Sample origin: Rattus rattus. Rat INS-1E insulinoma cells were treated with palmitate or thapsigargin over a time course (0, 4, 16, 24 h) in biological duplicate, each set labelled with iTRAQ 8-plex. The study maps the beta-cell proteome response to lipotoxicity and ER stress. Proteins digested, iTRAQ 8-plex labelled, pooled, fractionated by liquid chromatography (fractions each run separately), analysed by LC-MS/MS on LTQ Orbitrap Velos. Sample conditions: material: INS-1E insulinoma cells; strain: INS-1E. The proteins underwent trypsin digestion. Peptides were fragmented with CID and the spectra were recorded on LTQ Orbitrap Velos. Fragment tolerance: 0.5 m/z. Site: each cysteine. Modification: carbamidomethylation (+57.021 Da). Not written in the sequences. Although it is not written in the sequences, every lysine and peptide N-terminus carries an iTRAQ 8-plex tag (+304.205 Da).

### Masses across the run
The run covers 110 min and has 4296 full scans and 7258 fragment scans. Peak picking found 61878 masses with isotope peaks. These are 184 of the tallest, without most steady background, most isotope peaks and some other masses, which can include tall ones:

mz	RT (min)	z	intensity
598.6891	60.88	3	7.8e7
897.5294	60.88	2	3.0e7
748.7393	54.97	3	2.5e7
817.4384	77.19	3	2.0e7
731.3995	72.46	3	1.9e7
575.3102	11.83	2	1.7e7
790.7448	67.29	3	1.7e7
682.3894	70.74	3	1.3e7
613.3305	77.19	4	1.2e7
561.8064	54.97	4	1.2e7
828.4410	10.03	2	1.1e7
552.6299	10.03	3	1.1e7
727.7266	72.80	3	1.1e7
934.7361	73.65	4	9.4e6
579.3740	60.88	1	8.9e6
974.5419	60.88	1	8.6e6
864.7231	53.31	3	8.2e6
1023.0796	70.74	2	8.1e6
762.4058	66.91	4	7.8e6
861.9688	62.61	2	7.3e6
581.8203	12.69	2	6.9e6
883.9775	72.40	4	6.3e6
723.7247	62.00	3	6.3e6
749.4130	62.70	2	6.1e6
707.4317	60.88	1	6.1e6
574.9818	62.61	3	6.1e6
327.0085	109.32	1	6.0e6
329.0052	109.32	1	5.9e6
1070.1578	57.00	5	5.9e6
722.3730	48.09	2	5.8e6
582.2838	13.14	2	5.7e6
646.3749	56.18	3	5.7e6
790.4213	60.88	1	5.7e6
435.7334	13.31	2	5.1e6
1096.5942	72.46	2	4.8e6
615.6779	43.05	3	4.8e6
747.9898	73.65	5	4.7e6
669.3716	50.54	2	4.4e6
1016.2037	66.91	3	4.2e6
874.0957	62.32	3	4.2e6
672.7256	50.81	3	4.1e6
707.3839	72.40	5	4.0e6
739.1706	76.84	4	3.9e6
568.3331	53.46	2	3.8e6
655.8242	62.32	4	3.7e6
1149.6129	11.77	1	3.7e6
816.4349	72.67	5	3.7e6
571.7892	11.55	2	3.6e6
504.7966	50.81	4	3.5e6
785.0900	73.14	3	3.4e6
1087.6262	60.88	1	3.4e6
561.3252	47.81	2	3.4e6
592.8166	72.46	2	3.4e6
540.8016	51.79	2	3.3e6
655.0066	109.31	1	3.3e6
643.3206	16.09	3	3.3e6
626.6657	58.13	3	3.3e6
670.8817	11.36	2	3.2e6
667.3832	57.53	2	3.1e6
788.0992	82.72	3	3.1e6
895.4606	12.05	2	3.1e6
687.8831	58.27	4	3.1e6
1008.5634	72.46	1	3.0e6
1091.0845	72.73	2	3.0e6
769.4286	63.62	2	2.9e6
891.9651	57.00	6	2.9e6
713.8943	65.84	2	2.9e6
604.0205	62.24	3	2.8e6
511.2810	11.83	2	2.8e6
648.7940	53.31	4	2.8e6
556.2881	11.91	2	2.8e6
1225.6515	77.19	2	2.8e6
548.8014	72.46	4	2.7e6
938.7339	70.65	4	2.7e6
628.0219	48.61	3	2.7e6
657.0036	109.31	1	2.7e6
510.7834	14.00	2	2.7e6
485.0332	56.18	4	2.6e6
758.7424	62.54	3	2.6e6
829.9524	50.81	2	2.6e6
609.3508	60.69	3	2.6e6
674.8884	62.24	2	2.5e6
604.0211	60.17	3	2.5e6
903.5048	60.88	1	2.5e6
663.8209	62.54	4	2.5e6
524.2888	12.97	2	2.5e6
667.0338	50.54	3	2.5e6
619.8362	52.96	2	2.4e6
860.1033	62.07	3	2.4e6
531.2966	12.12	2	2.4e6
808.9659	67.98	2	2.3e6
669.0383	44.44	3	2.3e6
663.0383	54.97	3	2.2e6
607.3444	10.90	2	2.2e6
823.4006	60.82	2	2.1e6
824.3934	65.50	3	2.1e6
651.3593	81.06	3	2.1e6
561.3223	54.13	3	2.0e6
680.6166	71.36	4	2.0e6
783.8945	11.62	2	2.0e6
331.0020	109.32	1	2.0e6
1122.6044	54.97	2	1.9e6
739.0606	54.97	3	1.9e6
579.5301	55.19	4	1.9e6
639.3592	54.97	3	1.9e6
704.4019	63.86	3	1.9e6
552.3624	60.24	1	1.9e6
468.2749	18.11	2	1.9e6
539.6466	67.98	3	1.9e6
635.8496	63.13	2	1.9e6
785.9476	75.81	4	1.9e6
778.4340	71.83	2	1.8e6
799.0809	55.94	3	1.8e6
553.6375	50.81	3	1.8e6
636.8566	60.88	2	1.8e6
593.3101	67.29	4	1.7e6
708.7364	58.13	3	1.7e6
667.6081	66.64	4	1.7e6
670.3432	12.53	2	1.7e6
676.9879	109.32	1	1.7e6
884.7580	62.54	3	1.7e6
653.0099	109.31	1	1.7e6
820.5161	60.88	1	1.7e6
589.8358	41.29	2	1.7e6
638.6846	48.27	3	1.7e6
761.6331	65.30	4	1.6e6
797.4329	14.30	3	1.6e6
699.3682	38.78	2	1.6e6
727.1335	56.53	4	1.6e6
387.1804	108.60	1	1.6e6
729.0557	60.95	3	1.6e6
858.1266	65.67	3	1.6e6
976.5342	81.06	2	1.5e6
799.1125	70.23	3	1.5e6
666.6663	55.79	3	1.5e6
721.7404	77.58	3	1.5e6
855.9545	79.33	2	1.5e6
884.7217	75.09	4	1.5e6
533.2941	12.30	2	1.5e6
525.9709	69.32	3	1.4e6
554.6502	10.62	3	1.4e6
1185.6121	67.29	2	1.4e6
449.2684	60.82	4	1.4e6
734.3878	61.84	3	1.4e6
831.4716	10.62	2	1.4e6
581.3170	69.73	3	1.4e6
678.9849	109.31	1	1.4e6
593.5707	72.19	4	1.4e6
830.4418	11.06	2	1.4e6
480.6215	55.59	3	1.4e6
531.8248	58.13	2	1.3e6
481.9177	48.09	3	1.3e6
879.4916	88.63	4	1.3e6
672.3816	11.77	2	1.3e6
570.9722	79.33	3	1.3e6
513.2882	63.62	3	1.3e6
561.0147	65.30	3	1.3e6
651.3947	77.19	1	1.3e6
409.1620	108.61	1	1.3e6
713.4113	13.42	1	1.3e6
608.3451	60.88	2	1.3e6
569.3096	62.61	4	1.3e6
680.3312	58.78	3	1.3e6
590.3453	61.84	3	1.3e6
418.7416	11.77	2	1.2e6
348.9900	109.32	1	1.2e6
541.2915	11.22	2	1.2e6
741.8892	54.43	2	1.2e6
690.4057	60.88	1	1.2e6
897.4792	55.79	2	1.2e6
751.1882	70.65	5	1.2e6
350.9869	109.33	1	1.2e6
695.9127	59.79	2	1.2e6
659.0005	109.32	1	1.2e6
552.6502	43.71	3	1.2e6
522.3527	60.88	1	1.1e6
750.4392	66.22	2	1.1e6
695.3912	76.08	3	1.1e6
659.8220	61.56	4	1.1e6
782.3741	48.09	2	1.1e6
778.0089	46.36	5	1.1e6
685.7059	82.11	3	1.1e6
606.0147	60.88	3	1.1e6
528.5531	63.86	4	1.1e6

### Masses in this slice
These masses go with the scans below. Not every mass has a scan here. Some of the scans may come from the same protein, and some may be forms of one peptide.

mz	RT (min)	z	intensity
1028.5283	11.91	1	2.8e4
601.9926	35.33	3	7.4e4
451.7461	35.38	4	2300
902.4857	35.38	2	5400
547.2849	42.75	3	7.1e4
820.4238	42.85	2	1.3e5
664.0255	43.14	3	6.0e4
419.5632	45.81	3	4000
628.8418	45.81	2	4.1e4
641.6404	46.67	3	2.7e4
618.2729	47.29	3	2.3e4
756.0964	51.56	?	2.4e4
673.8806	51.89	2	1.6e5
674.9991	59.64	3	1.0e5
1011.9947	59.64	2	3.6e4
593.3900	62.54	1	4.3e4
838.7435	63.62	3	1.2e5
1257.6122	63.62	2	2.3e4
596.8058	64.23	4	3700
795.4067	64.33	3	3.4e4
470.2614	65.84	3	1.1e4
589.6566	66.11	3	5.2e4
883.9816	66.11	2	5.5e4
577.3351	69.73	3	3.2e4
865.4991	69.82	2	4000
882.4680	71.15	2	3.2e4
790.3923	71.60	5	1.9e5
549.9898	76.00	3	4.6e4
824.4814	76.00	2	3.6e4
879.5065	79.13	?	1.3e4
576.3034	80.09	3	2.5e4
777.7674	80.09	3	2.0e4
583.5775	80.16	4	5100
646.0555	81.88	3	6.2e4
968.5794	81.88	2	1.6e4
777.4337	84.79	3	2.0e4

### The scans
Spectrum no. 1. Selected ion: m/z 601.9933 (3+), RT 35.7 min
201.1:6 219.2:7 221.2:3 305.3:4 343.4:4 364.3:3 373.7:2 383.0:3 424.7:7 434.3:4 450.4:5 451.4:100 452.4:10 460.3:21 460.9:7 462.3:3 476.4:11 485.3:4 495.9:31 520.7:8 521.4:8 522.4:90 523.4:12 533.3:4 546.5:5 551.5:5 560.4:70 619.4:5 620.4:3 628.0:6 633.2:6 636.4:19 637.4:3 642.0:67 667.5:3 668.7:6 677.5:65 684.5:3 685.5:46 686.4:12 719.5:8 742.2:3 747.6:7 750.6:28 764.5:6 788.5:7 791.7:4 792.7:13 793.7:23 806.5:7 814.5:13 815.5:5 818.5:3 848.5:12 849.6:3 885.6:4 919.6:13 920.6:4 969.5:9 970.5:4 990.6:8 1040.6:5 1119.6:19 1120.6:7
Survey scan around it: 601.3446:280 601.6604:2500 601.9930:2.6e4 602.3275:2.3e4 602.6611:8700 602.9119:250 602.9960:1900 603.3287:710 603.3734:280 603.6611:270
Assignment: EVADSYAQNAK [99%]
Protein: STING ER exit protein (Steep1, A0A0U1RS26, Rattus norvegicus)
Explained peaks: 451.4 [y1], 522.4 [y2], 642.0 [b9(2+)], 677.5 [b10(2+)], 636.4 [y3], 523.4 [y2 M+1], 476.4 [b6-H2O(2+)], 452.4 [y1 M+1], 969.5 [b6], 719.5 [b4], 806.5 [b5], 788.5 [b5-H2O], 764.5 [y4], 619.4 [y3-NH3], 1040.6 [b7], 485.3 [b6(2+)], 533.3 [b2], 970.5 [b6 M+1], 637.4 [y3 M+1], 620.4 [y3-NH3 M+1], 818.5 [y5-NH3]

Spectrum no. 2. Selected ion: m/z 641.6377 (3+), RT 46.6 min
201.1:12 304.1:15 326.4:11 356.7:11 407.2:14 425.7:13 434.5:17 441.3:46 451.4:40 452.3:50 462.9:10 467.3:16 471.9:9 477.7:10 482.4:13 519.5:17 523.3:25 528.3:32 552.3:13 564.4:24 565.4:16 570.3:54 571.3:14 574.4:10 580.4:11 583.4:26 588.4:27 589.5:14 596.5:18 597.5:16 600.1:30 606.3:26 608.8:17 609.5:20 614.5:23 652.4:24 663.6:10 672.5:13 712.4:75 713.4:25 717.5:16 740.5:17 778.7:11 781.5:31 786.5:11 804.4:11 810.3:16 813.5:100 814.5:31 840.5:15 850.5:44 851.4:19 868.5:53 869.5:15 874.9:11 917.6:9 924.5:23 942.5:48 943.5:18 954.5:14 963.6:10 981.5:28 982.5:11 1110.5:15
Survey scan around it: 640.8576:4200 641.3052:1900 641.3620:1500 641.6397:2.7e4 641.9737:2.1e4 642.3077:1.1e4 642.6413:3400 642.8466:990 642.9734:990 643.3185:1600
Assignment: M[+15.9949]AEESLETAAEHER [99%]
Protein: Exocyst complex component (Exoc6b, A0ABK0M2U2, Rattus norvegicus)
Explained peaks: 813.5 [y7], 712.4 [y6], 570.3 [y4], 868.5 [b5], 452.3 [b1], 942.5 [y8], 441.3 [y3], 850.5 [b5-H2O], 528.3 [y9(2+)], 781.5 [b4], 814.5 [y7 M+1], 981.5 [b6], 606.3 [b8(2+)], 523.3 [b2], 713.4 [y6 M+1], 652.4 [b3], 924.5 [y8-H2O], 851.4 [b5-H2O M+1], 943.5 [y8 M+1], 869.5 [b5 M+1], 1110.5 [b7], 840.5 [a5], 304.1 [y2], 407.2 [y7(2+)], 571.3 [y4 M+1], 552.3 [y4-H2O], 982.5 [b6 M+1], 874.9 [b13(2+)], 356.7 [y6(2+)], 963.6 [b6-H2O], 471.9 [y8(2+)]

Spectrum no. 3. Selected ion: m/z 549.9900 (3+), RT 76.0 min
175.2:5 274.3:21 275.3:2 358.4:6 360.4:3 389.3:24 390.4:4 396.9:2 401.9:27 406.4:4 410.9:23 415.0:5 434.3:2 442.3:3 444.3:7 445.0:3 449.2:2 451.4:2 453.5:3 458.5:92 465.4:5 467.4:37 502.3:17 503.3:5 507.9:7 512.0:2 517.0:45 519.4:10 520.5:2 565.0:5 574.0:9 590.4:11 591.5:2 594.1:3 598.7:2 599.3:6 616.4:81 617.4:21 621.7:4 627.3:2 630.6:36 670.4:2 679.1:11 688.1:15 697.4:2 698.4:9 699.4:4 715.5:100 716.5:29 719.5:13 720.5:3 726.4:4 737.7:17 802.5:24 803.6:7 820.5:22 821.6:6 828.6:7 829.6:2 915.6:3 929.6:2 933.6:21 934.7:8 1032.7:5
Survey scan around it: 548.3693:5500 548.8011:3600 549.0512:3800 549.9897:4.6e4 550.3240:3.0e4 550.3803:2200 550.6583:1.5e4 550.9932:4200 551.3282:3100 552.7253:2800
Assignment: TLAETLVNLDVR [99%]
Protein: Ankyrin repeat domain 52 (Ankrd52, D4ACT4, Rattus norvegicus)
Explained peaks: 715.5 [y6], 458.5 [b6-H2O(2+)], 616.4 [y5], 517.0 [b7(2+)], 467.4 [b6(2+)], 630.6 [b9(2+)], 716.5 [y6 M+1], 389.3 [y3], 802.5 [b5-H2O], 410.9 [b5(2+)], 820.5 [b5], 274.3 [y2], 933.6 [b6], 617.4 [y5 M+1], 502.3 [y4], 737.7 [b11(2+)], 688.1 [b10(2+)], 719.5 [b4], 679.1 [b10-H2O(2+)], 590.4 [b3], 519.4 [b2], 698.4 [y6-NH3], 574.0 [b8(2+)], 934.7 [b6 M+1], 803.6 [b5-H2O M+1], 507.9 [b7-H2O(2+)], 828.6 [y7], 358.4 [y6(2+)], 821.6 [b5 M+1], 599.3 [y5-NH3], 465.4 [y8(2+)], 503.3 [y4 M+1], 1032.7 [b7], 175.2 [y1], 415.0 [y7(2+)], 390.4 [y3 M+1], 699.4 [y6-NH3 M+1], 406.4 [b1], 915.6 [b6-H2O], 720.5 [b4 M+1], 829.6 [y7 M+1], 929.6 [y8], 697.4 [y6-H2O], 520.5 [b2 M+1], 591.5 [b3 M+1]

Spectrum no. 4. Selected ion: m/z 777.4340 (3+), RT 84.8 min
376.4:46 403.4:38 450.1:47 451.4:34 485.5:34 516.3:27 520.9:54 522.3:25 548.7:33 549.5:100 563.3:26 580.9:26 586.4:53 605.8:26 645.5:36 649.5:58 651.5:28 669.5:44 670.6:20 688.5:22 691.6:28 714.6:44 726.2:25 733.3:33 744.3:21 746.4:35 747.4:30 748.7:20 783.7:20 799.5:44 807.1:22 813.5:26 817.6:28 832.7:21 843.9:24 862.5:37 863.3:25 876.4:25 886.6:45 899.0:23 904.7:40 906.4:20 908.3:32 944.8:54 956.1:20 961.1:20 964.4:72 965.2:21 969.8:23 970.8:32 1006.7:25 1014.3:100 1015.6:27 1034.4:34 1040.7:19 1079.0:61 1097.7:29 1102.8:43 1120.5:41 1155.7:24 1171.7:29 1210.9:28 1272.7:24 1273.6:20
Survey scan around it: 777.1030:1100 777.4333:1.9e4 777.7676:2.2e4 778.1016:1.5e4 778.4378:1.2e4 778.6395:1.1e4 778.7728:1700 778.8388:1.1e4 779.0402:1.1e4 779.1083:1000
Assignment: APGALLAAAGLSESATEIVER [99%]
Protein: Vacuolar protein sorting-associated protein 51 homolog (Vps51, A6HZC7, Rattus norvegicus)
Explained peaks: 549.5 [b10(2+)], 1014.3 [b19(2+)], 964.4 [b18(2+)], 1079.0 [b20(2+)], 649.5 [b12(2+)], 376.4 [b1], 714.6 [b5], 1120.5 [y10], 904.7 [y8], 403.4 [y3], 645.5 [y5], 746.4 [y6], 908.3 [b17(2+)], 1097.7 [b10], 1210.9 [b11], 817.6 [y7], 1015.6 [y9-H2O], 516.3 [y4], 843.9 [b16(2+)], 748.7 [b14-H2O(2+)], 1040.7 [b9]

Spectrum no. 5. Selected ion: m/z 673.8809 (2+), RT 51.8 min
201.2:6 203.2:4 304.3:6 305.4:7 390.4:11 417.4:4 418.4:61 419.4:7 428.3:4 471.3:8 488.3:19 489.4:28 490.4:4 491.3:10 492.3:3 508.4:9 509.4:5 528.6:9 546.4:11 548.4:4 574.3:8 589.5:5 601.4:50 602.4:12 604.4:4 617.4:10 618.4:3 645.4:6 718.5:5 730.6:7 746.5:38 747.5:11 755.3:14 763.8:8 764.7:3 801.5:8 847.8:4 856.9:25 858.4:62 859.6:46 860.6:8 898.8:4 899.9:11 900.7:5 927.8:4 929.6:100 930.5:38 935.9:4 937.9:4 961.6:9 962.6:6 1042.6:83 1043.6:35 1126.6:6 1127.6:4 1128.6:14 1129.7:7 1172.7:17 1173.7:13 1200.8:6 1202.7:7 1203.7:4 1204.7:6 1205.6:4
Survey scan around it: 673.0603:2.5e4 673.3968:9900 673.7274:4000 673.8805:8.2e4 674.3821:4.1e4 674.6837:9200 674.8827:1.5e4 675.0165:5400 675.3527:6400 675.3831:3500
Assignment: LAGAELPTDR [99%]
Protein: Steryl-sulfatase (Sts, P15589, Rattus norvegicus)
Explained peaks: 929.6 [y9], 858.4 [y8], 418.4 [b1], 601.4 [y5], 746.5 [b5], 930.5 [y9 M+1], 489.4 [b2], 488.3 [y4], 1172.7 [b9], 1173.7 [b9 M+1], 602.4 [y5 M+1], 747.5 [b5 M+1], 390.4 [a1], 546.4 [b3], 617.4 [b4], 801.5 [y7], 730.6 [y6], 419.4 [b1 M+1], 589.5 [a4], 718.5 [a5], 490.4 [b2 M+1], 618.4 [b4 M+1]

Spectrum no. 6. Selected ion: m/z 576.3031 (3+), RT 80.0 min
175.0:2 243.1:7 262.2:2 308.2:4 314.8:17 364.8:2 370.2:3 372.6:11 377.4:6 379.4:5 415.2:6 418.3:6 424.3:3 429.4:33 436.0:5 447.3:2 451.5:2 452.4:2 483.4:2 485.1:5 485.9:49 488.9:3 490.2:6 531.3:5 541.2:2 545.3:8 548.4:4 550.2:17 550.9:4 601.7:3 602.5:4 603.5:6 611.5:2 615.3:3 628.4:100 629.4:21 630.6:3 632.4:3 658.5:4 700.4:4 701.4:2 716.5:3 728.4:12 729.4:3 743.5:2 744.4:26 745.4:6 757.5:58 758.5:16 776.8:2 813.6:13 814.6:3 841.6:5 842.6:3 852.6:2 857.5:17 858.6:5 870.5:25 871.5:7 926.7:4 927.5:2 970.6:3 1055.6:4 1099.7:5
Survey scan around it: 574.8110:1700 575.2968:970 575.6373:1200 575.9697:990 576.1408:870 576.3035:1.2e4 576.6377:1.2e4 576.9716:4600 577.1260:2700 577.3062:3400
Assignment: FM[+31.9898]ELLEPLNER [90%]
Protein: Spectrin beta chain (Sptbn1, A6JQC5, Rattus norvegicus)
Explained peaks: 628.4 [y5], 757.5 [y6], 485.9 [b5(2+)], 429.4 [b4(2+)], 744.4 [b3], 870.5 [y7], 629.4 [y5 M+1], 314.8 [y5(2+)], 857.5 [b4], 550.2 [b6(2+)], 758.5 [y6 M+1], 871.5 [y7 M+1], 418.3 [y3], 745.4 [b3 M+1], 531.3 [y4], 379.4 [y6(2+)], 858.6 [b4 M+1], 1099.7 [b6], 436.0 [y7(2+)], 424.3 [a1], 615.3 [b2], 970.6 [b5]

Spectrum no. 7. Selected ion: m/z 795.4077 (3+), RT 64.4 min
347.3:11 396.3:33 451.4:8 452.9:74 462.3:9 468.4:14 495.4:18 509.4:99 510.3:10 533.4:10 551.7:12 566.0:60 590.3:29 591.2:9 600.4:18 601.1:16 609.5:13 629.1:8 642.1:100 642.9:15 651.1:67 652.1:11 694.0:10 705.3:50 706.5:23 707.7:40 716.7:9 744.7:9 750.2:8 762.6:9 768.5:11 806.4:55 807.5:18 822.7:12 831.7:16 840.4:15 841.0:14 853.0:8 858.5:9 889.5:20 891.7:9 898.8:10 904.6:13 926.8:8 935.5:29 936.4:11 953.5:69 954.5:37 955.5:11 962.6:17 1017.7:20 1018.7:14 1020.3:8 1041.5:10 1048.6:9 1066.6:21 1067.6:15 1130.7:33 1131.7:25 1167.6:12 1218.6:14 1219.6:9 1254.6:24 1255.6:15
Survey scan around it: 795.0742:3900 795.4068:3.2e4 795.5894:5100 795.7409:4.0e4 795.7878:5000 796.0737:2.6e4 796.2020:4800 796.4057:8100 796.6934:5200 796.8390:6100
Assignment: YGHELLISTLM[+15.9949]TN[+0.9840]GADTAR [95%]
Protein: Ankyrin repeat domain 52 (Ankrd52, D4ACT4, Rattus norvegicus)
Explained peaks: 509.4 [b6(2+)], 452.9 [b5(2+)], 953.5 [y9], 651.1 [b9-H2O(2+)], 566.0 [b7(2+)], 806.4 [y8], 705.3 [y7], 707.7 [b10-H2O(2+)], 954.5 [y9 M+1], 1130.7 [b7], 396.3 [b4(2+)], 590.3 [y6], 1131.7 [b7 M+1], 1254.6 [y12], 706.5 [y7 M+1], 1066.6 [y10], 1017.7 [b6], 807.5 [y8 M+1], 831.7 [b12-H2O(2+)], 1067.6 [y10 M+1], 840.4 [b12(2+)], 1255.6 [y12 M+1], 468.4 [b1], 1018.7 [b6 M+1], 609.5 [b8(2+)], 904.6 [b5], 1167.6 [y11], 347.3 [y3], 533.4 [y5], 591.2 [y6 M+1], 462.3 [y4], 716.7 [b10(2+)], 1048.6 [y10-H2O], 926.8 [b14(2+)], 853.0 [y16-H2O(2+)]

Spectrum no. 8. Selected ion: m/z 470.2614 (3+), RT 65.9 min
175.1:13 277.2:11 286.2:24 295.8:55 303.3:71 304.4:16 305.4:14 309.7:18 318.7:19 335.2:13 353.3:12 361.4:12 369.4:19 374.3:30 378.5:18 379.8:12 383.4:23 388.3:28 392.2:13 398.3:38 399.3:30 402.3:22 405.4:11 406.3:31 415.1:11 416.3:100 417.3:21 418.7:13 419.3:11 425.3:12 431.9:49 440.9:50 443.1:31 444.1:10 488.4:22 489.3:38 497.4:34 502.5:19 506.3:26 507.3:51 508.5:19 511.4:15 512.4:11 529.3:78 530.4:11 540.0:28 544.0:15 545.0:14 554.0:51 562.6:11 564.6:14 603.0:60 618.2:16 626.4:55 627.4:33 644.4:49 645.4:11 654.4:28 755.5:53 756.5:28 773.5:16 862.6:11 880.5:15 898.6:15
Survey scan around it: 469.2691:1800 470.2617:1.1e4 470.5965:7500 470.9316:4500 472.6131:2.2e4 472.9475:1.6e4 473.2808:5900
Assignment: TTFE[-18.0106]DLIQR [40%] / TTFED[-18.0106]LIQR [20%] / TT[-18.0106]FEDLIQR [20%] / T[-18.0106]TFEDLIQR [10%]
The doubt is over which residue is modified.
Protein: Protein transport protein Sec31A (Sec31a, Q9Z2Q1, Rattus norvegicus)
Explained peaks (best match): 416.3 [y3], 529.3 [y4], 303.3 [y2], 626.4 [a3], 755.5 [y6], 507.3 [b2], 554.0 [b7(2+)], 440.9 [b5(2+)], 644.4 [y5], 431.9 [b5-H2O(2+)], 398.3 [y3-H2O], 489.3 [b2-H2O], 497.4 [b6(2+)], 406.3 [b1], 654.4 [b3], 756.5 [y6 M+1], 286.2 [y2-NH3], 383.4 [b4(2+)], 488.4 [b6-H2O(2+)], 417.3 [y3 M+1], 502.5 [y8(2+)], 508.5 [b2 M+1], 378.5 [y6(2+)], 880.5 [b5], 175.1 [y1], 645.4 [y5 M+1], 530.4 [y4 M+1]

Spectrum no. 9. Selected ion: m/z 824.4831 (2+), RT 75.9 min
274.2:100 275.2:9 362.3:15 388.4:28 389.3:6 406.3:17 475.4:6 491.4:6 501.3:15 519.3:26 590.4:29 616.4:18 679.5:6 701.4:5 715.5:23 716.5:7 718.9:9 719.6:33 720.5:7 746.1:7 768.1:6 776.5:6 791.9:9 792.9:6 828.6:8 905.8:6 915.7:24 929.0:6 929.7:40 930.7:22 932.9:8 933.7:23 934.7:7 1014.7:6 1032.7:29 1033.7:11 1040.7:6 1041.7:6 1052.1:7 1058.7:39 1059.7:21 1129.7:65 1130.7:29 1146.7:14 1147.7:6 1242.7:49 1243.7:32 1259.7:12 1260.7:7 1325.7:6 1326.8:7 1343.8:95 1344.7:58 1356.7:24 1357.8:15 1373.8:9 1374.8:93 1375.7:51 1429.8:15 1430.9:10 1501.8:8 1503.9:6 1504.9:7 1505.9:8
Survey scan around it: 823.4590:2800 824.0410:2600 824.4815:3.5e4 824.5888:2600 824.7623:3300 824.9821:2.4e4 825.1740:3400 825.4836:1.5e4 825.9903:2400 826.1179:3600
Same neutral mass as scan 3, in a different charge state and at about the same time. Shared peaks include that scan's b6, b7, y2, y3, y5, y6, y7 and y8.
Assignment: TLAETLVNLDVR [99%]
Protein: Ankyrin repeat domain 52 (Ankrd52, D4ACT4, Rattus norvegicus)
Explained peaks: 274.2 [y2], 1374.8 [b10], 1129.7 [y10], 1375.7 [b10 M+1], 1242.7 [y11], 929.7 [y8], 1058.7 [y9], 719.6 [b4], 1243.7 [y11 M+1], 1032.7 [b7], 590.4 [b3], 1130.7 [y10 M+1], 519.3 [b2], 1356.7 [b10-H2O], 915.7 [b6-H2O], 715.5 [y6], 933.7 [b6], 930.7 [y8 M+1], 1059.7 [y9 M+1], 616.4 [y5], 406.3 [b1], 501.3 [b2-H2O], 1146.7 [b8], 1259.7 [b9], 1033.7 [b7 M+1], 828.6 [y7], 1260.7 [b9 M+1], 720.5 [b4 M+1], 934.7 [b6 M+1], 716.5 [y6 M+1], 1147.7 [b8 M+1], 389.3 [y3], 1041.7 [y9-NH3], 491.4 [a2], 1014.7 [b7-H2O], 1040.7 [y9-H2O], 701.4 [b4-H2O]

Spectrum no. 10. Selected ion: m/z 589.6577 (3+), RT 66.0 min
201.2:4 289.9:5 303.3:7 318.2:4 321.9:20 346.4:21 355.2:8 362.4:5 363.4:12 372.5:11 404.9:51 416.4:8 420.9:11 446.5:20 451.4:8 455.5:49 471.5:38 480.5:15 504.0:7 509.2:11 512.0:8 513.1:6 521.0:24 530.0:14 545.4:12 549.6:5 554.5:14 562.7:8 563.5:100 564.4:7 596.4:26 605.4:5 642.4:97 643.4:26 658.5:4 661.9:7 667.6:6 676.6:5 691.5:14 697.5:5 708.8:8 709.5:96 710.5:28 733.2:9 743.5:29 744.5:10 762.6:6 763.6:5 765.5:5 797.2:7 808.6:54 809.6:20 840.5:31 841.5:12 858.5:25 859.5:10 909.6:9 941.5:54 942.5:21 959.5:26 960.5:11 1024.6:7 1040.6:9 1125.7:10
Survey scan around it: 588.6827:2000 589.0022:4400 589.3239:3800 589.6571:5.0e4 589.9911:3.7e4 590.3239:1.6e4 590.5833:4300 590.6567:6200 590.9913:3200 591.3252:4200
Assignment: GFSIVTDTPELQR [99%]
Protein: Lasp-2 (Nebl, A6JM82, Rattus norvegicus)
Explained peaks: 563.5 [b8(2+)], 642.4 [y5], 709.5 [b4], 808.6 [b5], 404.9 [b5(2+)], 455.5 [b6(2+)], 471.5 [y8-H2O(2+)], 743.5 [y6], 710.5 [b4 M+1], 959.5 [y8], 643.4 [y5 M+1], 596.4 [b3], 858.5 [y7], 521.0 [y9-H2O(2+)], 446.5 [b6-H2O(2+)], 809.6 [b5 M+1], 321.9 [y5(2+)], 480.5 [y8(2+)], 554.5 [b8-H2O(2+)], 530.0 [y9(2+)], 691.5 [b4-H2O], 545.4 [y4], 363.4 [y6-H2O(2+)], 420.9 [y7-H2O(2+)], 960.5 [y8 M+1], 372.5 [y6(2+)], 859.5 [y7 M+1], 1125.7 [b8], 744.5 [y6 M+1], 909.6 [b6], 1040.6 [y9-H2O], 733.2 [b11(2+)], 416.4 [y3], 303.3 [y2], 797.2 [b12(2+)], 504.0 [b7-H2O(2+)], 1024.6 [b7], 667.6 [b10-H2O(2+)], 362.4 [b1], 676.6 [b10(2+)]

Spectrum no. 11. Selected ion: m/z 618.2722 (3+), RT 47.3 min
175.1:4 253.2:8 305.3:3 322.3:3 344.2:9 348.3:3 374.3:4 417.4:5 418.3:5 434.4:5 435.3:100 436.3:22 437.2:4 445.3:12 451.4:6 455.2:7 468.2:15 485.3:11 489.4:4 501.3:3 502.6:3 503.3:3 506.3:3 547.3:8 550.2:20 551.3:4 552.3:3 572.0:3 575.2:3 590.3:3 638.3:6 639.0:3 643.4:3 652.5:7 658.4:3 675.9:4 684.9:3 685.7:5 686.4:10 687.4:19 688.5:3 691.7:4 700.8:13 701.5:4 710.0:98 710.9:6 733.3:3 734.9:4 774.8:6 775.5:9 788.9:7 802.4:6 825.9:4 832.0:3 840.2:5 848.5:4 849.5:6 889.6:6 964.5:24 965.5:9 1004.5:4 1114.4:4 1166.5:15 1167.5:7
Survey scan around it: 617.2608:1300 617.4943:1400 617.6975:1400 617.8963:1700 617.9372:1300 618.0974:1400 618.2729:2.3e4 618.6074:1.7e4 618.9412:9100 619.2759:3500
Assignment: YW[+31.9898]YDSDHDPYR [90%]
Protein: Protein transport protein sec16 (Sec16a, A0A8I5ZTA3, Rattus norvegicus)
Explained peaks: 435.3 [y3], 710.0 [b8(2+)], 964.5 [b4], 436.3 [y3 M+1], 550.2 [y4], 687.4 [y5], 1166.5 [b6], 468.2 [b1], 700.8 [b8-H2O(2+)], 445.3 [y7(2+)], 686.4 [b2], 344.2 [y5(2+)], 965.5 [b4 M+1], 802.4 [y6], 849.5 [b3], 551.3 [y4 M+1], 175.1 [y1], 1004.5 [y8], 688.5 [y5 M+1], 658.4 [a2]

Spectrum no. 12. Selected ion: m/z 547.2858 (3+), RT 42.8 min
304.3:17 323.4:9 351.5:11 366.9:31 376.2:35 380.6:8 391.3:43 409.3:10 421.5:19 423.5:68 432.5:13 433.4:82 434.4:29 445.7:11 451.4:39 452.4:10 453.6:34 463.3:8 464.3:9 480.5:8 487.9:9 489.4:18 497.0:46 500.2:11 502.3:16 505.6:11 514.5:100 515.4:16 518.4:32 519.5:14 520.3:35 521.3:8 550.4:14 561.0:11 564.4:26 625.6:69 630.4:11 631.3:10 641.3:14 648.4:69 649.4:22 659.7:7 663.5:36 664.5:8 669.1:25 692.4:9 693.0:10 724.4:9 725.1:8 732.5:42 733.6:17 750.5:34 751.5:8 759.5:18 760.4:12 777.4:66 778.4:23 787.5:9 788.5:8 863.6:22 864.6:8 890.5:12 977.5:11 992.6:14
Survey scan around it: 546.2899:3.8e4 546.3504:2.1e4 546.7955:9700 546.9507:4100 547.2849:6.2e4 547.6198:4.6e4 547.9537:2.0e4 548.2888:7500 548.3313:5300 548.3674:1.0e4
Assignment: ASSLSLEQESER [99%]
Protein: Condensin-2 complex subunit D3 (Ncapd3, A0A140UHX3, Rattus norvegicus)
Explained peaks: 648.4 [y5], 625.6 [b9(2+)], 423.5 [b6-H2O(2+)], 777.4 [y6], 497.0 [b7(2+)], 391.3 [y3], 732.5 [b5-H2O], 663.5 [b4], 520.3 [y4], 750.5 [b5], 669.1 [b10(2+)], 778.4 [y6 M+1], 649.4 [y5 M+1], 863.6 [b6], 489.4 [y8(2+)], 304.3 [y2], 502.3 [y4-H2O], 992.6 [b7], 550.4 [b3], 432.5 [b6(2+)], 890.5 [y7], 445.7 [y7(2+)], 561.0 [b8(2+)], 977.5 [y8], 630.4 [y5-H2O], 724.4 [b11-H2O(2+)], 487.9 [b7-H2O(2+)], 521.3 [y4 M+1], 751.5 [b5 M+1], 664.5 [b4 M+1], 463.3 [b2], 864.6 [b6 M+1]

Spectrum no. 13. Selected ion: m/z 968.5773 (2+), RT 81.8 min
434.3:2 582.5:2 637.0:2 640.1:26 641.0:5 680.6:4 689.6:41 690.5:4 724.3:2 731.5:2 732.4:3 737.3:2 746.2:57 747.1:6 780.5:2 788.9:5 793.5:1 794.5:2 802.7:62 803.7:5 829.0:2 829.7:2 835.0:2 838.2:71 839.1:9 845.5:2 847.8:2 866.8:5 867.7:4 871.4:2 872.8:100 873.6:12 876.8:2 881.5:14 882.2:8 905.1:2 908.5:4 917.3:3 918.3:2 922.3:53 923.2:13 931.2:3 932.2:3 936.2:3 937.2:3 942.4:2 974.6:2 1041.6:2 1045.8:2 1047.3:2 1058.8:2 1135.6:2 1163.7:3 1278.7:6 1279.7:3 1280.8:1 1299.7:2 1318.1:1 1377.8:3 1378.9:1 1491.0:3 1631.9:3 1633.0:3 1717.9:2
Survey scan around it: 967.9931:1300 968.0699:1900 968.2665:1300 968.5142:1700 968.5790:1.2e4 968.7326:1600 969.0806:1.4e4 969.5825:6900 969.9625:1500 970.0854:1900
Assignment: EKTPVDVILASVG [99%]
Protein: Coatomer subunit gamma (Copg2, A0ABK0L4I3, Rattus norvegicus)
Explained peaks: 872.8 [y9], 838.2 [b10(2+)], 802.7 [b9(2+)], 746.2 [b8(2+)], 922.3 [b12-H2O(2+)], 689.6 [b7(2+)], 640.1 [b6(2+)], 873.6 [y9 M+1], 866.8 [b2], 1491.0 [b8], 1377.8 [b7], 1163.7 [b5], 1378.9 [b7 M+1]

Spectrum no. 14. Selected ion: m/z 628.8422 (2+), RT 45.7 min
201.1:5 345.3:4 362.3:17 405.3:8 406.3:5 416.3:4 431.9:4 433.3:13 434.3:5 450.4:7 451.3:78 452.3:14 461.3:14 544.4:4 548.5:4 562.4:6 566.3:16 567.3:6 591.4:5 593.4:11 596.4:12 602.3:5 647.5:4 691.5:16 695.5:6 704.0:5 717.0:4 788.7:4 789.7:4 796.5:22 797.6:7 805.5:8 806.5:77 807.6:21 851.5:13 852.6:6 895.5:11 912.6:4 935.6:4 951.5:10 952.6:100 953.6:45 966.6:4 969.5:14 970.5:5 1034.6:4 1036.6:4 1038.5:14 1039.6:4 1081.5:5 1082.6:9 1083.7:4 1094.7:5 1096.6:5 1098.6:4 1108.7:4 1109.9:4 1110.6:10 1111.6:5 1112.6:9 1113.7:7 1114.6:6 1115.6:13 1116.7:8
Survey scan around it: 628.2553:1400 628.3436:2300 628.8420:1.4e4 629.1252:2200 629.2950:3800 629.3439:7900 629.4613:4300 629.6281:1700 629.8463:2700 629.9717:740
Assignment: GVTEDYLR [99%]
Protein: Proline-rich protein 5 (Prr5, Q5FVG6, Rattus norvegicus)
Explained peaks: 451.3 [y3], 806.5 [b5], 796.5 [y6], 807.6 [b5 M+1], 362.3 [b1], 566.3 [y4], 691.5 [b4], 452.3 [y3 M+1], 461.3 [b2], 969.5 [b6], 433.3 [y3-H2O or a2], 895.5 [y7], 951.5 [b6-H2O], 1082.6 [b7], 797.6 [y6 M+1], 567.3 [y4 M+1], 562.4 [b3], 695.5 [y5], 970.5 [b6 M+1], 544.4 [b3-H2O], 1083.7 [b7 M+1]

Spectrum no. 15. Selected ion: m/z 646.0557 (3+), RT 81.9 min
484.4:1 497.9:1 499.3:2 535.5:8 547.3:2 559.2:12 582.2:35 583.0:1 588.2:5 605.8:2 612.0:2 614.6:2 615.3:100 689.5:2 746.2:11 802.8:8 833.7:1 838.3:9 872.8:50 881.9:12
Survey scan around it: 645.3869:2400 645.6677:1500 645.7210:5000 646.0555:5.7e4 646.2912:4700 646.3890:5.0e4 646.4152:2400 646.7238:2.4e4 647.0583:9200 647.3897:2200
Same neutral mass as scan 13, at another charge and at about the same time. The peaks in common include scan 13's b7(2+), b8(2+), b9(2+) and b10(2+).
Assignment: EKTPVDVILASVG [99%]
Protein: Coatomer subunit gamma (Copg2, A0ABK0L4I3, Rattus norvegicus)
Explained peaks: 872.8 [b11-H2O(2+) or y9], 582.2 [b5(2+)], 881.9 [b11(2+)], 559.2 [y6], 746.2 [b8(2+)], 838.3 [b10(2+)], 802.8 [b9(2+)], 689.5 [b7(2+)]

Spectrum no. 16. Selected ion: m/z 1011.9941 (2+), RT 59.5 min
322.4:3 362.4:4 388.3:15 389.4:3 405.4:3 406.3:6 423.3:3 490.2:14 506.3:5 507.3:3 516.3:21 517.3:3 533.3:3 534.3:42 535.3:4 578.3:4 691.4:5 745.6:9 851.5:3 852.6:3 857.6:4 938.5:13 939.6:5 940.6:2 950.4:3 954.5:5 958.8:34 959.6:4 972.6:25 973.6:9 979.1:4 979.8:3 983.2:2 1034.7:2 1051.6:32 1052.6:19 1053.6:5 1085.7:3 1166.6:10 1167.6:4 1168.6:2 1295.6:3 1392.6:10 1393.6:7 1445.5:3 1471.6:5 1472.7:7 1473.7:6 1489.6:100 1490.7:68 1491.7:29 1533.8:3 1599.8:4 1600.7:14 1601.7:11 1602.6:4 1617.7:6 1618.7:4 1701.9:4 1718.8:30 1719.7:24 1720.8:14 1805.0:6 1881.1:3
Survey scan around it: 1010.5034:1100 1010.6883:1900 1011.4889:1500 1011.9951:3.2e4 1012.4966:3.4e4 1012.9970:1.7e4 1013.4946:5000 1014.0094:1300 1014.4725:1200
Assignment: TQPPEDISCIAW[+31.9898]NR [85%]
Protein: Protein transport protein Sec31A (Sec31a, Q9Z2Q1, Rattus norvegicus)
Explained peaks: 1489.6 [y12], 1490.7 [y12 M+1], 534.3 [b2], 1051.6 [y8], 972.6 [b6], 516.3 [b2-H2O], 1052.6 [y8 M+1], 490.2 [y3-NH3], 1600.7 [y13-NH3], 938.5 [y7], 1601.7 [y13-NH3 M+1], 1392.6 [y11], 1166.6 [y9], 745.6 [y12(2+)], 973.6 [b6 M+1], 1393.6 [y11 M+1], 1472.7 [y12-NH3], 1617.7 [y13], 406.3 [b1], 1473.7 [y12-NH3 M+1], 691.4 [y5], 1471.6 [y12-H2O], 939.6 [y7 M+1], 506.3 [a2], 954.5 [b6-H2O], 1167.6 [y9 M+1], 857.6 [b5], 1618.7 [y13 M+1], 1599.8 [y13-H2O], 535.3 [b2 M+1], 578.3 [y4], 851.5 [y6], 1085.7 [b7], 1295.6 [y10]

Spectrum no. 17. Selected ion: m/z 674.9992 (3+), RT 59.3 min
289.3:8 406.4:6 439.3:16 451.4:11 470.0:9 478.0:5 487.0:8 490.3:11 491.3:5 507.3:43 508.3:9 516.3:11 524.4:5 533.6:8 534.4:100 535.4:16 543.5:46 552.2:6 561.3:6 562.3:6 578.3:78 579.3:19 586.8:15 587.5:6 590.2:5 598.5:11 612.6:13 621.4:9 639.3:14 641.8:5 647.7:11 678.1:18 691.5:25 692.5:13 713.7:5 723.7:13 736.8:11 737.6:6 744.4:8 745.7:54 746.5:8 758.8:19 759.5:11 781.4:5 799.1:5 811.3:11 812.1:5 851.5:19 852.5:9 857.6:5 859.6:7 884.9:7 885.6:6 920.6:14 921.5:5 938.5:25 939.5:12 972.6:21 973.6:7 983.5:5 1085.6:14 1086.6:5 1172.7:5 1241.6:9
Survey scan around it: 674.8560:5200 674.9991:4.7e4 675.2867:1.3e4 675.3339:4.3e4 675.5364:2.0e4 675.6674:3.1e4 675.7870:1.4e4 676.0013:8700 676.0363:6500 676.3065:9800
Same neutral mass as scan 16, at another charge and at about the same time. Recurring here: scan 16's b5, b6, b7, y4, y5, y6, y7 and y12(2+).
Assignment: TQPPEDISCIAW[+31.9898]NR [90%]
Protein: Protein transport protein Sec31A (Sec31a, Q9Z2Q1, Rattus norvegicus)
Explained peaks: 534.4 [b2], 578.3 [y4], 745.7 [y12(2+)], 543.5 [b7(2+)], 507.3 [y3], 938.5 [y7], 691.5 [y5], 972.6 [b6], 579.3 [y4 M+1], 851.5 [y6], 535.4 [b2 M+1], 586.8 [b8(2+)], 1085.6 [b7], 723.7 [b10(2+)], 692.5 [y5 M+1], 939.5 [y7 M+1], 516.3 [b2-H2O], 490.3 [y3-NH3], 508.3 [y3 M+1], 852.5 [y6 M+1], 470.0 [y7(2+)], 487.0 [b6(2+)], 289.3 [y2], 973.6 [b6 M+1], 406.4 [b1], 561.3 [y4-NH3], 1086.6 [b7 M+1], 857.6 [b5], 1172.7 [b8]

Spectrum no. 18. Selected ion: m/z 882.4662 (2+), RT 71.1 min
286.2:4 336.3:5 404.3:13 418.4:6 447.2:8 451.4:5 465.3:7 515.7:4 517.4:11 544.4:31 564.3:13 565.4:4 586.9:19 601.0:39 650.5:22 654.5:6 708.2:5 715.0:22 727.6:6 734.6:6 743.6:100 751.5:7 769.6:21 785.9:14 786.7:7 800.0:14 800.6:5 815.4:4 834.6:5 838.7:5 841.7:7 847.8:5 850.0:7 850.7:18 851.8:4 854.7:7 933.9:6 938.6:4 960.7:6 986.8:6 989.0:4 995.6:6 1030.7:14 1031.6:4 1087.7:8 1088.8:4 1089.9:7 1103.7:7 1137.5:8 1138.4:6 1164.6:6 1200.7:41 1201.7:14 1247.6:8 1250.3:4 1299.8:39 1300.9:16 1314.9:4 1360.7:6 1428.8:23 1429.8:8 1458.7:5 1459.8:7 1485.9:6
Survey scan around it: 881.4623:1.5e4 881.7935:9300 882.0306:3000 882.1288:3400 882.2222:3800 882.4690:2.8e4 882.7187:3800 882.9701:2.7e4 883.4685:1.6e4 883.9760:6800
Assignment: VIHDNFGIVEGLM[+15.9949] [99%]
Protein: Glyceraldehyde-3-phosphate dehydrogenase (Gapdh, P04797, Rattus norvegicus)
Explained peaks: 743.6 [b11(2+)], 1200.7 [b8], 601.0 [b8(2+)], 1299.8 [b9], 544.4 [b7(2+)], 1428.8 [b10], 715.0 [b10(2+)], 650.5 [b9(2+)], 769.6 [b4], 1300.9 [b9 M+1], 800.0 [b12(2+)], 1030.7 [b6], 1201.7 [b8 M+1], 404.3 [b1], 564.3 [y5], 517.4 [b2], 1087.7 [b7], 1429.8 [b10 M+1], 447.2 [y4-H2O], 1247.6 [y11], 465.3 [y4], 751.5 [b4-H2O], 995.6 [y9], 1360.7 [y12], 654.5 [b3], 1485.9 [b11], 336.3 [y3], 1088.8 [b7 M+1], 1031.6 [b6 M+1], 565.4 [y5 M+1]

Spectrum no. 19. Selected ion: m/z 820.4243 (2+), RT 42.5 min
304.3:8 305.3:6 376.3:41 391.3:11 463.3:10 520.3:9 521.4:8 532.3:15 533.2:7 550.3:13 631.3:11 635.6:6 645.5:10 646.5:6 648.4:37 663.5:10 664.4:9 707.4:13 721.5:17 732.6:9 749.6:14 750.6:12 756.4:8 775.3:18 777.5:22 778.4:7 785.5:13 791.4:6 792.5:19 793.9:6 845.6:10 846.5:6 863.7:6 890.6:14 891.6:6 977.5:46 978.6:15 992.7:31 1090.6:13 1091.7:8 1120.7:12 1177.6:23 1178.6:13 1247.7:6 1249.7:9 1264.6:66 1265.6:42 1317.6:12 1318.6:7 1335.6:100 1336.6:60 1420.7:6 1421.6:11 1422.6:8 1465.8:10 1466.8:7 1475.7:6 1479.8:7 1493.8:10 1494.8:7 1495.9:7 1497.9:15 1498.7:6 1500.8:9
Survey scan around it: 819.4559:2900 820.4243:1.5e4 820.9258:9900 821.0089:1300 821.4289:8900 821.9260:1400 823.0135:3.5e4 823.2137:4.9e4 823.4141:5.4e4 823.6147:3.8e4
Same neutral mass as scan 12, at another charge and at about the same time. Recurring here: that scan's b7, y2, y3, y4, y5, y6, y7 and y8.
Assignment: ASSLSLEQESER [99%]
Protein: Condensin-2 complex subunit D3 (Ncapd3, A0A140UHX3, Rattus norvegicus)
Explained peaks: 1264.6 [y11], 977.5 [y8], 1265.6 [y11 M+1], 376.3 [b1], 648.4 [y5], 992.7 [b7], 1177.6 [y10], 777.5 [y6], 978.6 [y8 M+1], 532.3 [b3-H2O], 890.6 [y7], 550.3 [b3], 1090.6 [y9], 1178.6 [y10 M+1], 1120.7 [b8], 631.3 [y5-NH3], 391.3 [y3], 645.5 [b4-H2O], 663.5 [b4], 463.3 [b2], 845.6 [b6-H2O], 1465.8 [b11], 1249.7 [b9], 732.6 [b5-H2O], 520.3 [y4], 1091.7 [y9 M+1], 304.3 [y2], 533.2 [b3-H2O M+1], 1466.8 [b11 M+1], 778.4 [y6 M+1], 891.6 [y7 M+1], 846.5 [b6-H2O M+1], 1247.7 [y11-NH3], 863.7 [b6], 646.5 [b4-H2O M+1], 635.6 [a4]

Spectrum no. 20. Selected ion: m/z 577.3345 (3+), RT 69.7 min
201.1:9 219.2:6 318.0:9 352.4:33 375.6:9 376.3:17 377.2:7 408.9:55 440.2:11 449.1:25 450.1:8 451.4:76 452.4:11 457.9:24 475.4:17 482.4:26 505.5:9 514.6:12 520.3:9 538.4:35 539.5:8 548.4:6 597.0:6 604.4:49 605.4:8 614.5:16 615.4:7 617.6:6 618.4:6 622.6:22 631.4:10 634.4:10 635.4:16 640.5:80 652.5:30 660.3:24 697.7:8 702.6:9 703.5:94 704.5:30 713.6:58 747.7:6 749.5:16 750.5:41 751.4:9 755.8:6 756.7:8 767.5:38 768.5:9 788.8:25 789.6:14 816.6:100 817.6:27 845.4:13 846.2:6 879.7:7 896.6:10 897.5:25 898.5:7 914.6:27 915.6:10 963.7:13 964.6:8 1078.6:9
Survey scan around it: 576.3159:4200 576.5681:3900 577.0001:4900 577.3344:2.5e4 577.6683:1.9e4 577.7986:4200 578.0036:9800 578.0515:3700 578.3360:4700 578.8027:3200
Assignment: AVEVLFDNSK [99%]
Protein: Ribosomal L1 domain-containing protein 1 (Rsl1d1, A0A0G2JY68, Rattus norvegicus)
Explained peaks: 816.6 [b5], 703.5 [b4], 640.5 [b9(2+)], 451.4 [y1], 408.9 [b5(2+)], 604.4 [b3], 750.5 [y4-NH3], 767.5 [y4], 538.4 [y2], 352.4 [b4(2+)], 704.5 [b4 M+1], 652.5 [y3], 817.6 [b5 M+1], 914.6 [y5], 482.4 [b6(2+)], 897.5 [y5-NH3], 457.9 [y5(2+)], 475.4 [b2], 376.3 [b1], 635.4 [y3-NH3], 963.7 [b6], 514.6 [y6(2+)], 452.4 [y1 M+1], 915.6 [y5 M+1], 631.4 [b9-H2O(2+)], 634.4 [y3-H2O], 1078.6 [b7], 505.5 [y6-H2O(2+)], 751.4 [y4-NH3 M+1], 768.5 [y4 M+1], 605.4 [b3 M+1], 964.6 [b6 M+1], 539.5 [y2 M+1], 898.5 [y5-NH3 M+1], 597.0 [b8(2+)]

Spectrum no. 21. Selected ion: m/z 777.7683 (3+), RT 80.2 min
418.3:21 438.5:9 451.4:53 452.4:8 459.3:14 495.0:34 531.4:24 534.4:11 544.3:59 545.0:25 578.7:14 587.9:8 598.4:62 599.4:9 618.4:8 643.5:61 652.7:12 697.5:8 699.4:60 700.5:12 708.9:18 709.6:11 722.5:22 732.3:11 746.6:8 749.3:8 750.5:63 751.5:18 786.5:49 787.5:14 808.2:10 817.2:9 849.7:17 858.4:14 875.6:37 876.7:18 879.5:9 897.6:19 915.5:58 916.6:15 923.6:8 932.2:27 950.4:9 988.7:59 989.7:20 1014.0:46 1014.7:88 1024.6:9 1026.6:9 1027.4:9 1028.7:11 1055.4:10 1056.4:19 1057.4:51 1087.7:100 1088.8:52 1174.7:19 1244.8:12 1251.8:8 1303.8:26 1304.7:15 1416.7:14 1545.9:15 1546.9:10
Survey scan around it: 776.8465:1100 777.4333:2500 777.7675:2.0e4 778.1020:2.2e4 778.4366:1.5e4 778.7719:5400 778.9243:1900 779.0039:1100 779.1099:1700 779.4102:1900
Assignment: LLSQELVSELESTM[+15.9949]K [99%]
Protein: GRIP and coiled-coil domain-containing protein 2 (Gcc2, D3ZZL9, Rattus norvegicus)
Explained peaks: 1087.7 [b7], 598.4 [y2], 643.5 [b9-H2O(2+)], 699.4 [y3], 544.3 [b7(2+)], 988.7 [b6], 915.5 [y5], 451.4 [y1], 1088.8 [b7 M+1], 786.5 [y4], 875.6 [b5], 495.0 [b6(2+)], 932.2 [b14-H2O(2+)], 1303.8 [b9], 531.4 [b2], 418.3 [b1], 989.7 [b6 M+1], 1174.7 [b8], 897.6 [y5-H2O], 876.7 [b5 M+1], 708.9 [b10(2+)], 1304.7 [b9 M+1], 916.6 [y5 M+1], 1545.9 [b11], 787.5 [y4 M+1], 652.7 [b9(2+)], 1244.8 [y8], 700.5 [y3 M+1], 1028.7 [y6], 1546.9 [b11 M+1], 599.4 [y2 M+1], 438.5 [b5(2+)], 817.2 [b12(2+)], 452.4 [y1 M+1], 746.6 [b4], 618.4 [b3], 587.9 [b8(2+)]

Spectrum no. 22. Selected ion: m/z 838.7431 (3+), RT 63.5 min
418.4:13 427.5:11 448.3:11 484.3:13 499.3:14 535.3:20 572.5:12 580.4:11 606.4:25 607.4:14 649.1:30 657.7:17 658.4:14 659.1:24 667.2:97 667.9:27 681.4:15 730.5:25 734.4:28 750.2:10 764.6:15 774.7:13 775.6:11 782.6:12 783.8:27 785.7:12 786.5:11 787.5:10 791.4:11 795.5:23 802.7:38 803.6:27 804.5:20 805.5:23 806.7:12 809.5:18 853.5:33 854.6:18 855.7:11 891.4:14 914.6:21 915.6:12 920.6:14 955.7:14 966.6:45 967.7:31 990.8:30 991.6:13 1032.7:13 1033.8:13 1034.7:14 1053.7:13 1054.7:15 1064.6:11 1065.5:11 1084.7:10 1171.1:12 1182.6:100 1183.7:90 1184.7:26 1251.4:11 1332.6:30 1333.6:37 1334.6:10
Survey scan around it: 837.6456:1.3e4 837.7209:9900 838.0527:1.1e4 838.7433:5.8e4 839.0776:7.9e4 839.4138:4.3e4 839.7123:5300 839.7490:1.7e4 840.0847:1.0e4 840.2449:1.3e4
Assignment: IGCFALSEPGNGSDAGAASTTAR [99%]
Protein: Short-chain specific acyl-CoA dehydrogenase, mitochondrial (Acads, P15651, Rattus norvegicus)
Explained peaks: 1182.6 [b8], 667.2 [y15(2+)], 1183.7 [b8 M+1], 966.6 [b6], 853.5 [b5], 967.7 [b6 M+1], 1332.6 [y15], 734.4 [y8], 606.4 [y6], 805.5 [y9], 535.3 [y5], 854.6 [b5 M+1], 920.6 [y10], 418.4 [b1], 1053.7 [b7], 806.7 [y9 M+1], 782.6 [b4], 1064.6 [y12], 448.3 [y4], 1084.7 [b20(2+)]

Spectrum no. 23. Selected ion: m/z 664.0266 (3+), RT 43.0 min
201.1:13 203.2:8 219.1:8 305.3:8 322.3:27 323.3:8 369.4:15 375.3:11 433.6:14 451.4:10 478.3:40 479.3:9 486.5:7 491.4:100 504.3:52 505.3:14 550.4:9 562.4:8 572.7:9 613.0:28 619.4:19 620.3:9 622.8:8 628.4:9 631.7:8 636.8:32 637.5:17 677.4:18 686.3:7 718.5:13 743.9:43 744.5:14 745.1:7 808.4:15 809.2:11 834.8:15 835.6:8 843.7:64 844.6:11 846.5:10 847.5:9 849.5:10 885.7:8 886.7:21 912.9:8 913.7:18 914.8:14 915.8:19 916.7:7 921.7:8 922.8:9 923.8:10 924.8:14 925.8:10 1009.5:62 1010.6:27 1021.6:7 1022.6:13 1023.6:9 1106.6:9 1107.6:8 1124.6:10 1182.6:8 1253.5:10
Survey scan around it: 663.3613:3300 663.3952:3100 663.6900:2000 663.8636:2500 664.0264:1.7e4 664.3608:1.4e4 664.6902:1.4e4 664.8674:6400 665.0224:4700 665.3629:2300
Assignment: KEDYQVDELSR [99%]
Protein: Condensin-2 complex subunit D3 (Ncapd3, A0A140UHX3, Rattus norvegicus)
Explained peaks: 491.4 [b3(2+)], 1009.5 [y8], 504.3 [y4], 743.9 [b7(2+)], 636.8 [b5(2+)], 1010.6 [y8 M+1], 619.4 [y5], 677.4 [b6-H2O(2+)], 369.4 [b1(2+)], 808.4 [b8(2+)], 718.5 [y6], 375.3 [y3], 1124.6 [y9], 849.5 [b2-NH3], 1253.5 [y10], 846.5 [y7], 620.3 [y5 M+1], 686.3 [b6(2+)], 486.5 [y4-H2O]

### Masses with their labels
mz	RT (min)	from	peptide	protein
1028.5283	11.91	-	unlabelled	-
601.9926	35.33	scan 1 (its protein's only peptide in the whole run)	EVADSYAQNAK	Steep1 (rests on one peptide)
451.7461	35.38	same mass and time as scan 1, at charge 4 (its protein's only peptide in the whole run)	EVADSYAQNAK	Steep1 (rests on one peptide)
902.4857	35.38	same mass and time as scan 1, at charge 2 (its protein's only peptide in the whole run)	EVADSYAQNAK	Steep1 (rests on one peptide)
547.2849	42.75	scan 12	ASSLSLEQESER	Ncapd3
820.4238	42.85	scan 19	ASSLSLEQESER	Ncapd3
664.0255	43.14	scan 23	KEDYQVDELSR	Ncapd3
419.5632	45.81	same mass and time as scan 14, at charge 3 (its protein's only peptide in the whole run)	GVTEDYLR	Prr5 (rests on one peptide)
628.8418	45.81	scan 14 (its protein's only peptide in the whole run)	GVTEDYLR	Prr5 (rests on one peptide)
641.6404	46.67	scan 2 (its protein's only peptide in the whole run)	M[+15.9949]AEESLETAAEHER	Exoc6b (rests on one peptide)
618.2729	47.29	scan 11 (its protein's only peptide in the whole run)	YW[+31.9898]YDSDHDPYR	Sec16a (rests on one peptide)
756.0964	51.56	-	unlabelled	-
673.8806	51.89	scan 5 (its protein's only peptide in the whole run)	LAGAELPTDR	Sts (rests on one peptide)
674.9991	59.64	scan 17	TQPPEDISCIAW[+31.9898]NR	Sec31a
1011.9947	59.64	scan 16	TQPPEDISCIAW[+31.9898]NR	Sec31a
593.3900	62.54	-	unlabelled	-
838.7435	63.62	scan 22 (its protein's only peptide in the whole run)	IGCFALSEPGNGSDAGAASTTAR	Acads (rests on one peptide)
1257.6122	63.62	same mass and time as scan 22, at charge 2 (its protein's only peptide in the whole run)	IGCFALSEPGNGSDAGAASTTAR	Acads (rests on one peptide)
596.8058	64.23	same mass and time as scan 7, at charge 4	YGHELLISTLM[+15.9949]TN[+0.9840]GADTAR	Ankrd52
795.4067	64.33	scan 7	YGHELLISTLM[+15.9949]TN[+0.9840]GADTAR	Ankrd52
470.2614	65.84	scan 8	TTFE[-18.0106]DLIQR (site uncertain)	Sec31a
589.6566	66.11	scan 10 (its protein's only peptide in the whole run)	GFSIVTDTPELQR	Nebl (rests on one peptide)
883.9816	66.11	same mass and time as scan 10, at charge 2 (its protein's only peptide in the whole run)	GFSIVTDTPELQR	Nebl (rests on one peptide)
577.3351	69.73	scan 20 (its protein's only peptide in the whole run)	AVEVLFDNSK	Rsl1d1 (rests on one peptide)
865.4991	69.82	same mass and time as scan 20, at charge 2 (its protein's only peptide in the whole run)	AVEVLFDNSK	Rsl1d1 (rests on one peptide)
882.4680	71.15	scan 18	VIHDNFGIVEGLM[+15.9949]	Gapdh
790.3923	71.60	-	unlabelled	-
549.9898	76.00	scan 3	TLAETLVNLDVR	Ankrd52
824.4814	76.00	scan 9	TLAETLVNLDVR	Ankrd52
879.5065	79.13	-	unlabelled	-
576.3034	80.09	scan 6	FM[+31.9898]ELLEPLNER	Sptbn1
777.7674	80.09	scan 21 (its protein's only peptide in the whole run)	LLSQELVSELESTM[+15.9949]K	Gcc2 (rests on one peptide)
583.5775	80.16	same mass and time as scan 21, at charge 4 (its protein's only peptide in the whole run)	LLSQELVSELESTM[+15.9949]K	Gcc2 (rests on one peptide)
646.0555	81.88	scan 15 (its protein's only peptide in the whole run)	EKTPVDVILASVG	Copg2 (rests on one peptide)
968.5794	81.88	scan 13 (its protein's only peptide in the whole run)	EKTPVDVILASVG	Copg2 (rests on one peptide)
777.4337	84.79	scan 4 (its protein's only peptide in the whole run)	APGALLAAAGLSESATEIVER	Vps51 (rests on one peptide)

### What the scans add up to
- Scans 3, 7 and 9: 2 peptides of Ankyrin repeat domain 52 (Ankrd52, D4ACT4, Rattus norvegicus). These scans cover residues 355-373 and 609-620 of its 1082 residues.
- Scans 8, 16 and 17: 2 peptides of Protein transport protein Sec31A (Sec31a, Q9Z2Q1, Rattus norvegicus). These scans cover residues 165-178 and 1150-1158 of its 1249 residues.
- Scans 12, 19 and 23: 2 peptides of Condensin-2 complex subunit D3 (Ncapd3, A0A140UHX3, Rattus norvegicus). These scans cover residues 187-197 and 1390-1401 of its 1497 residues.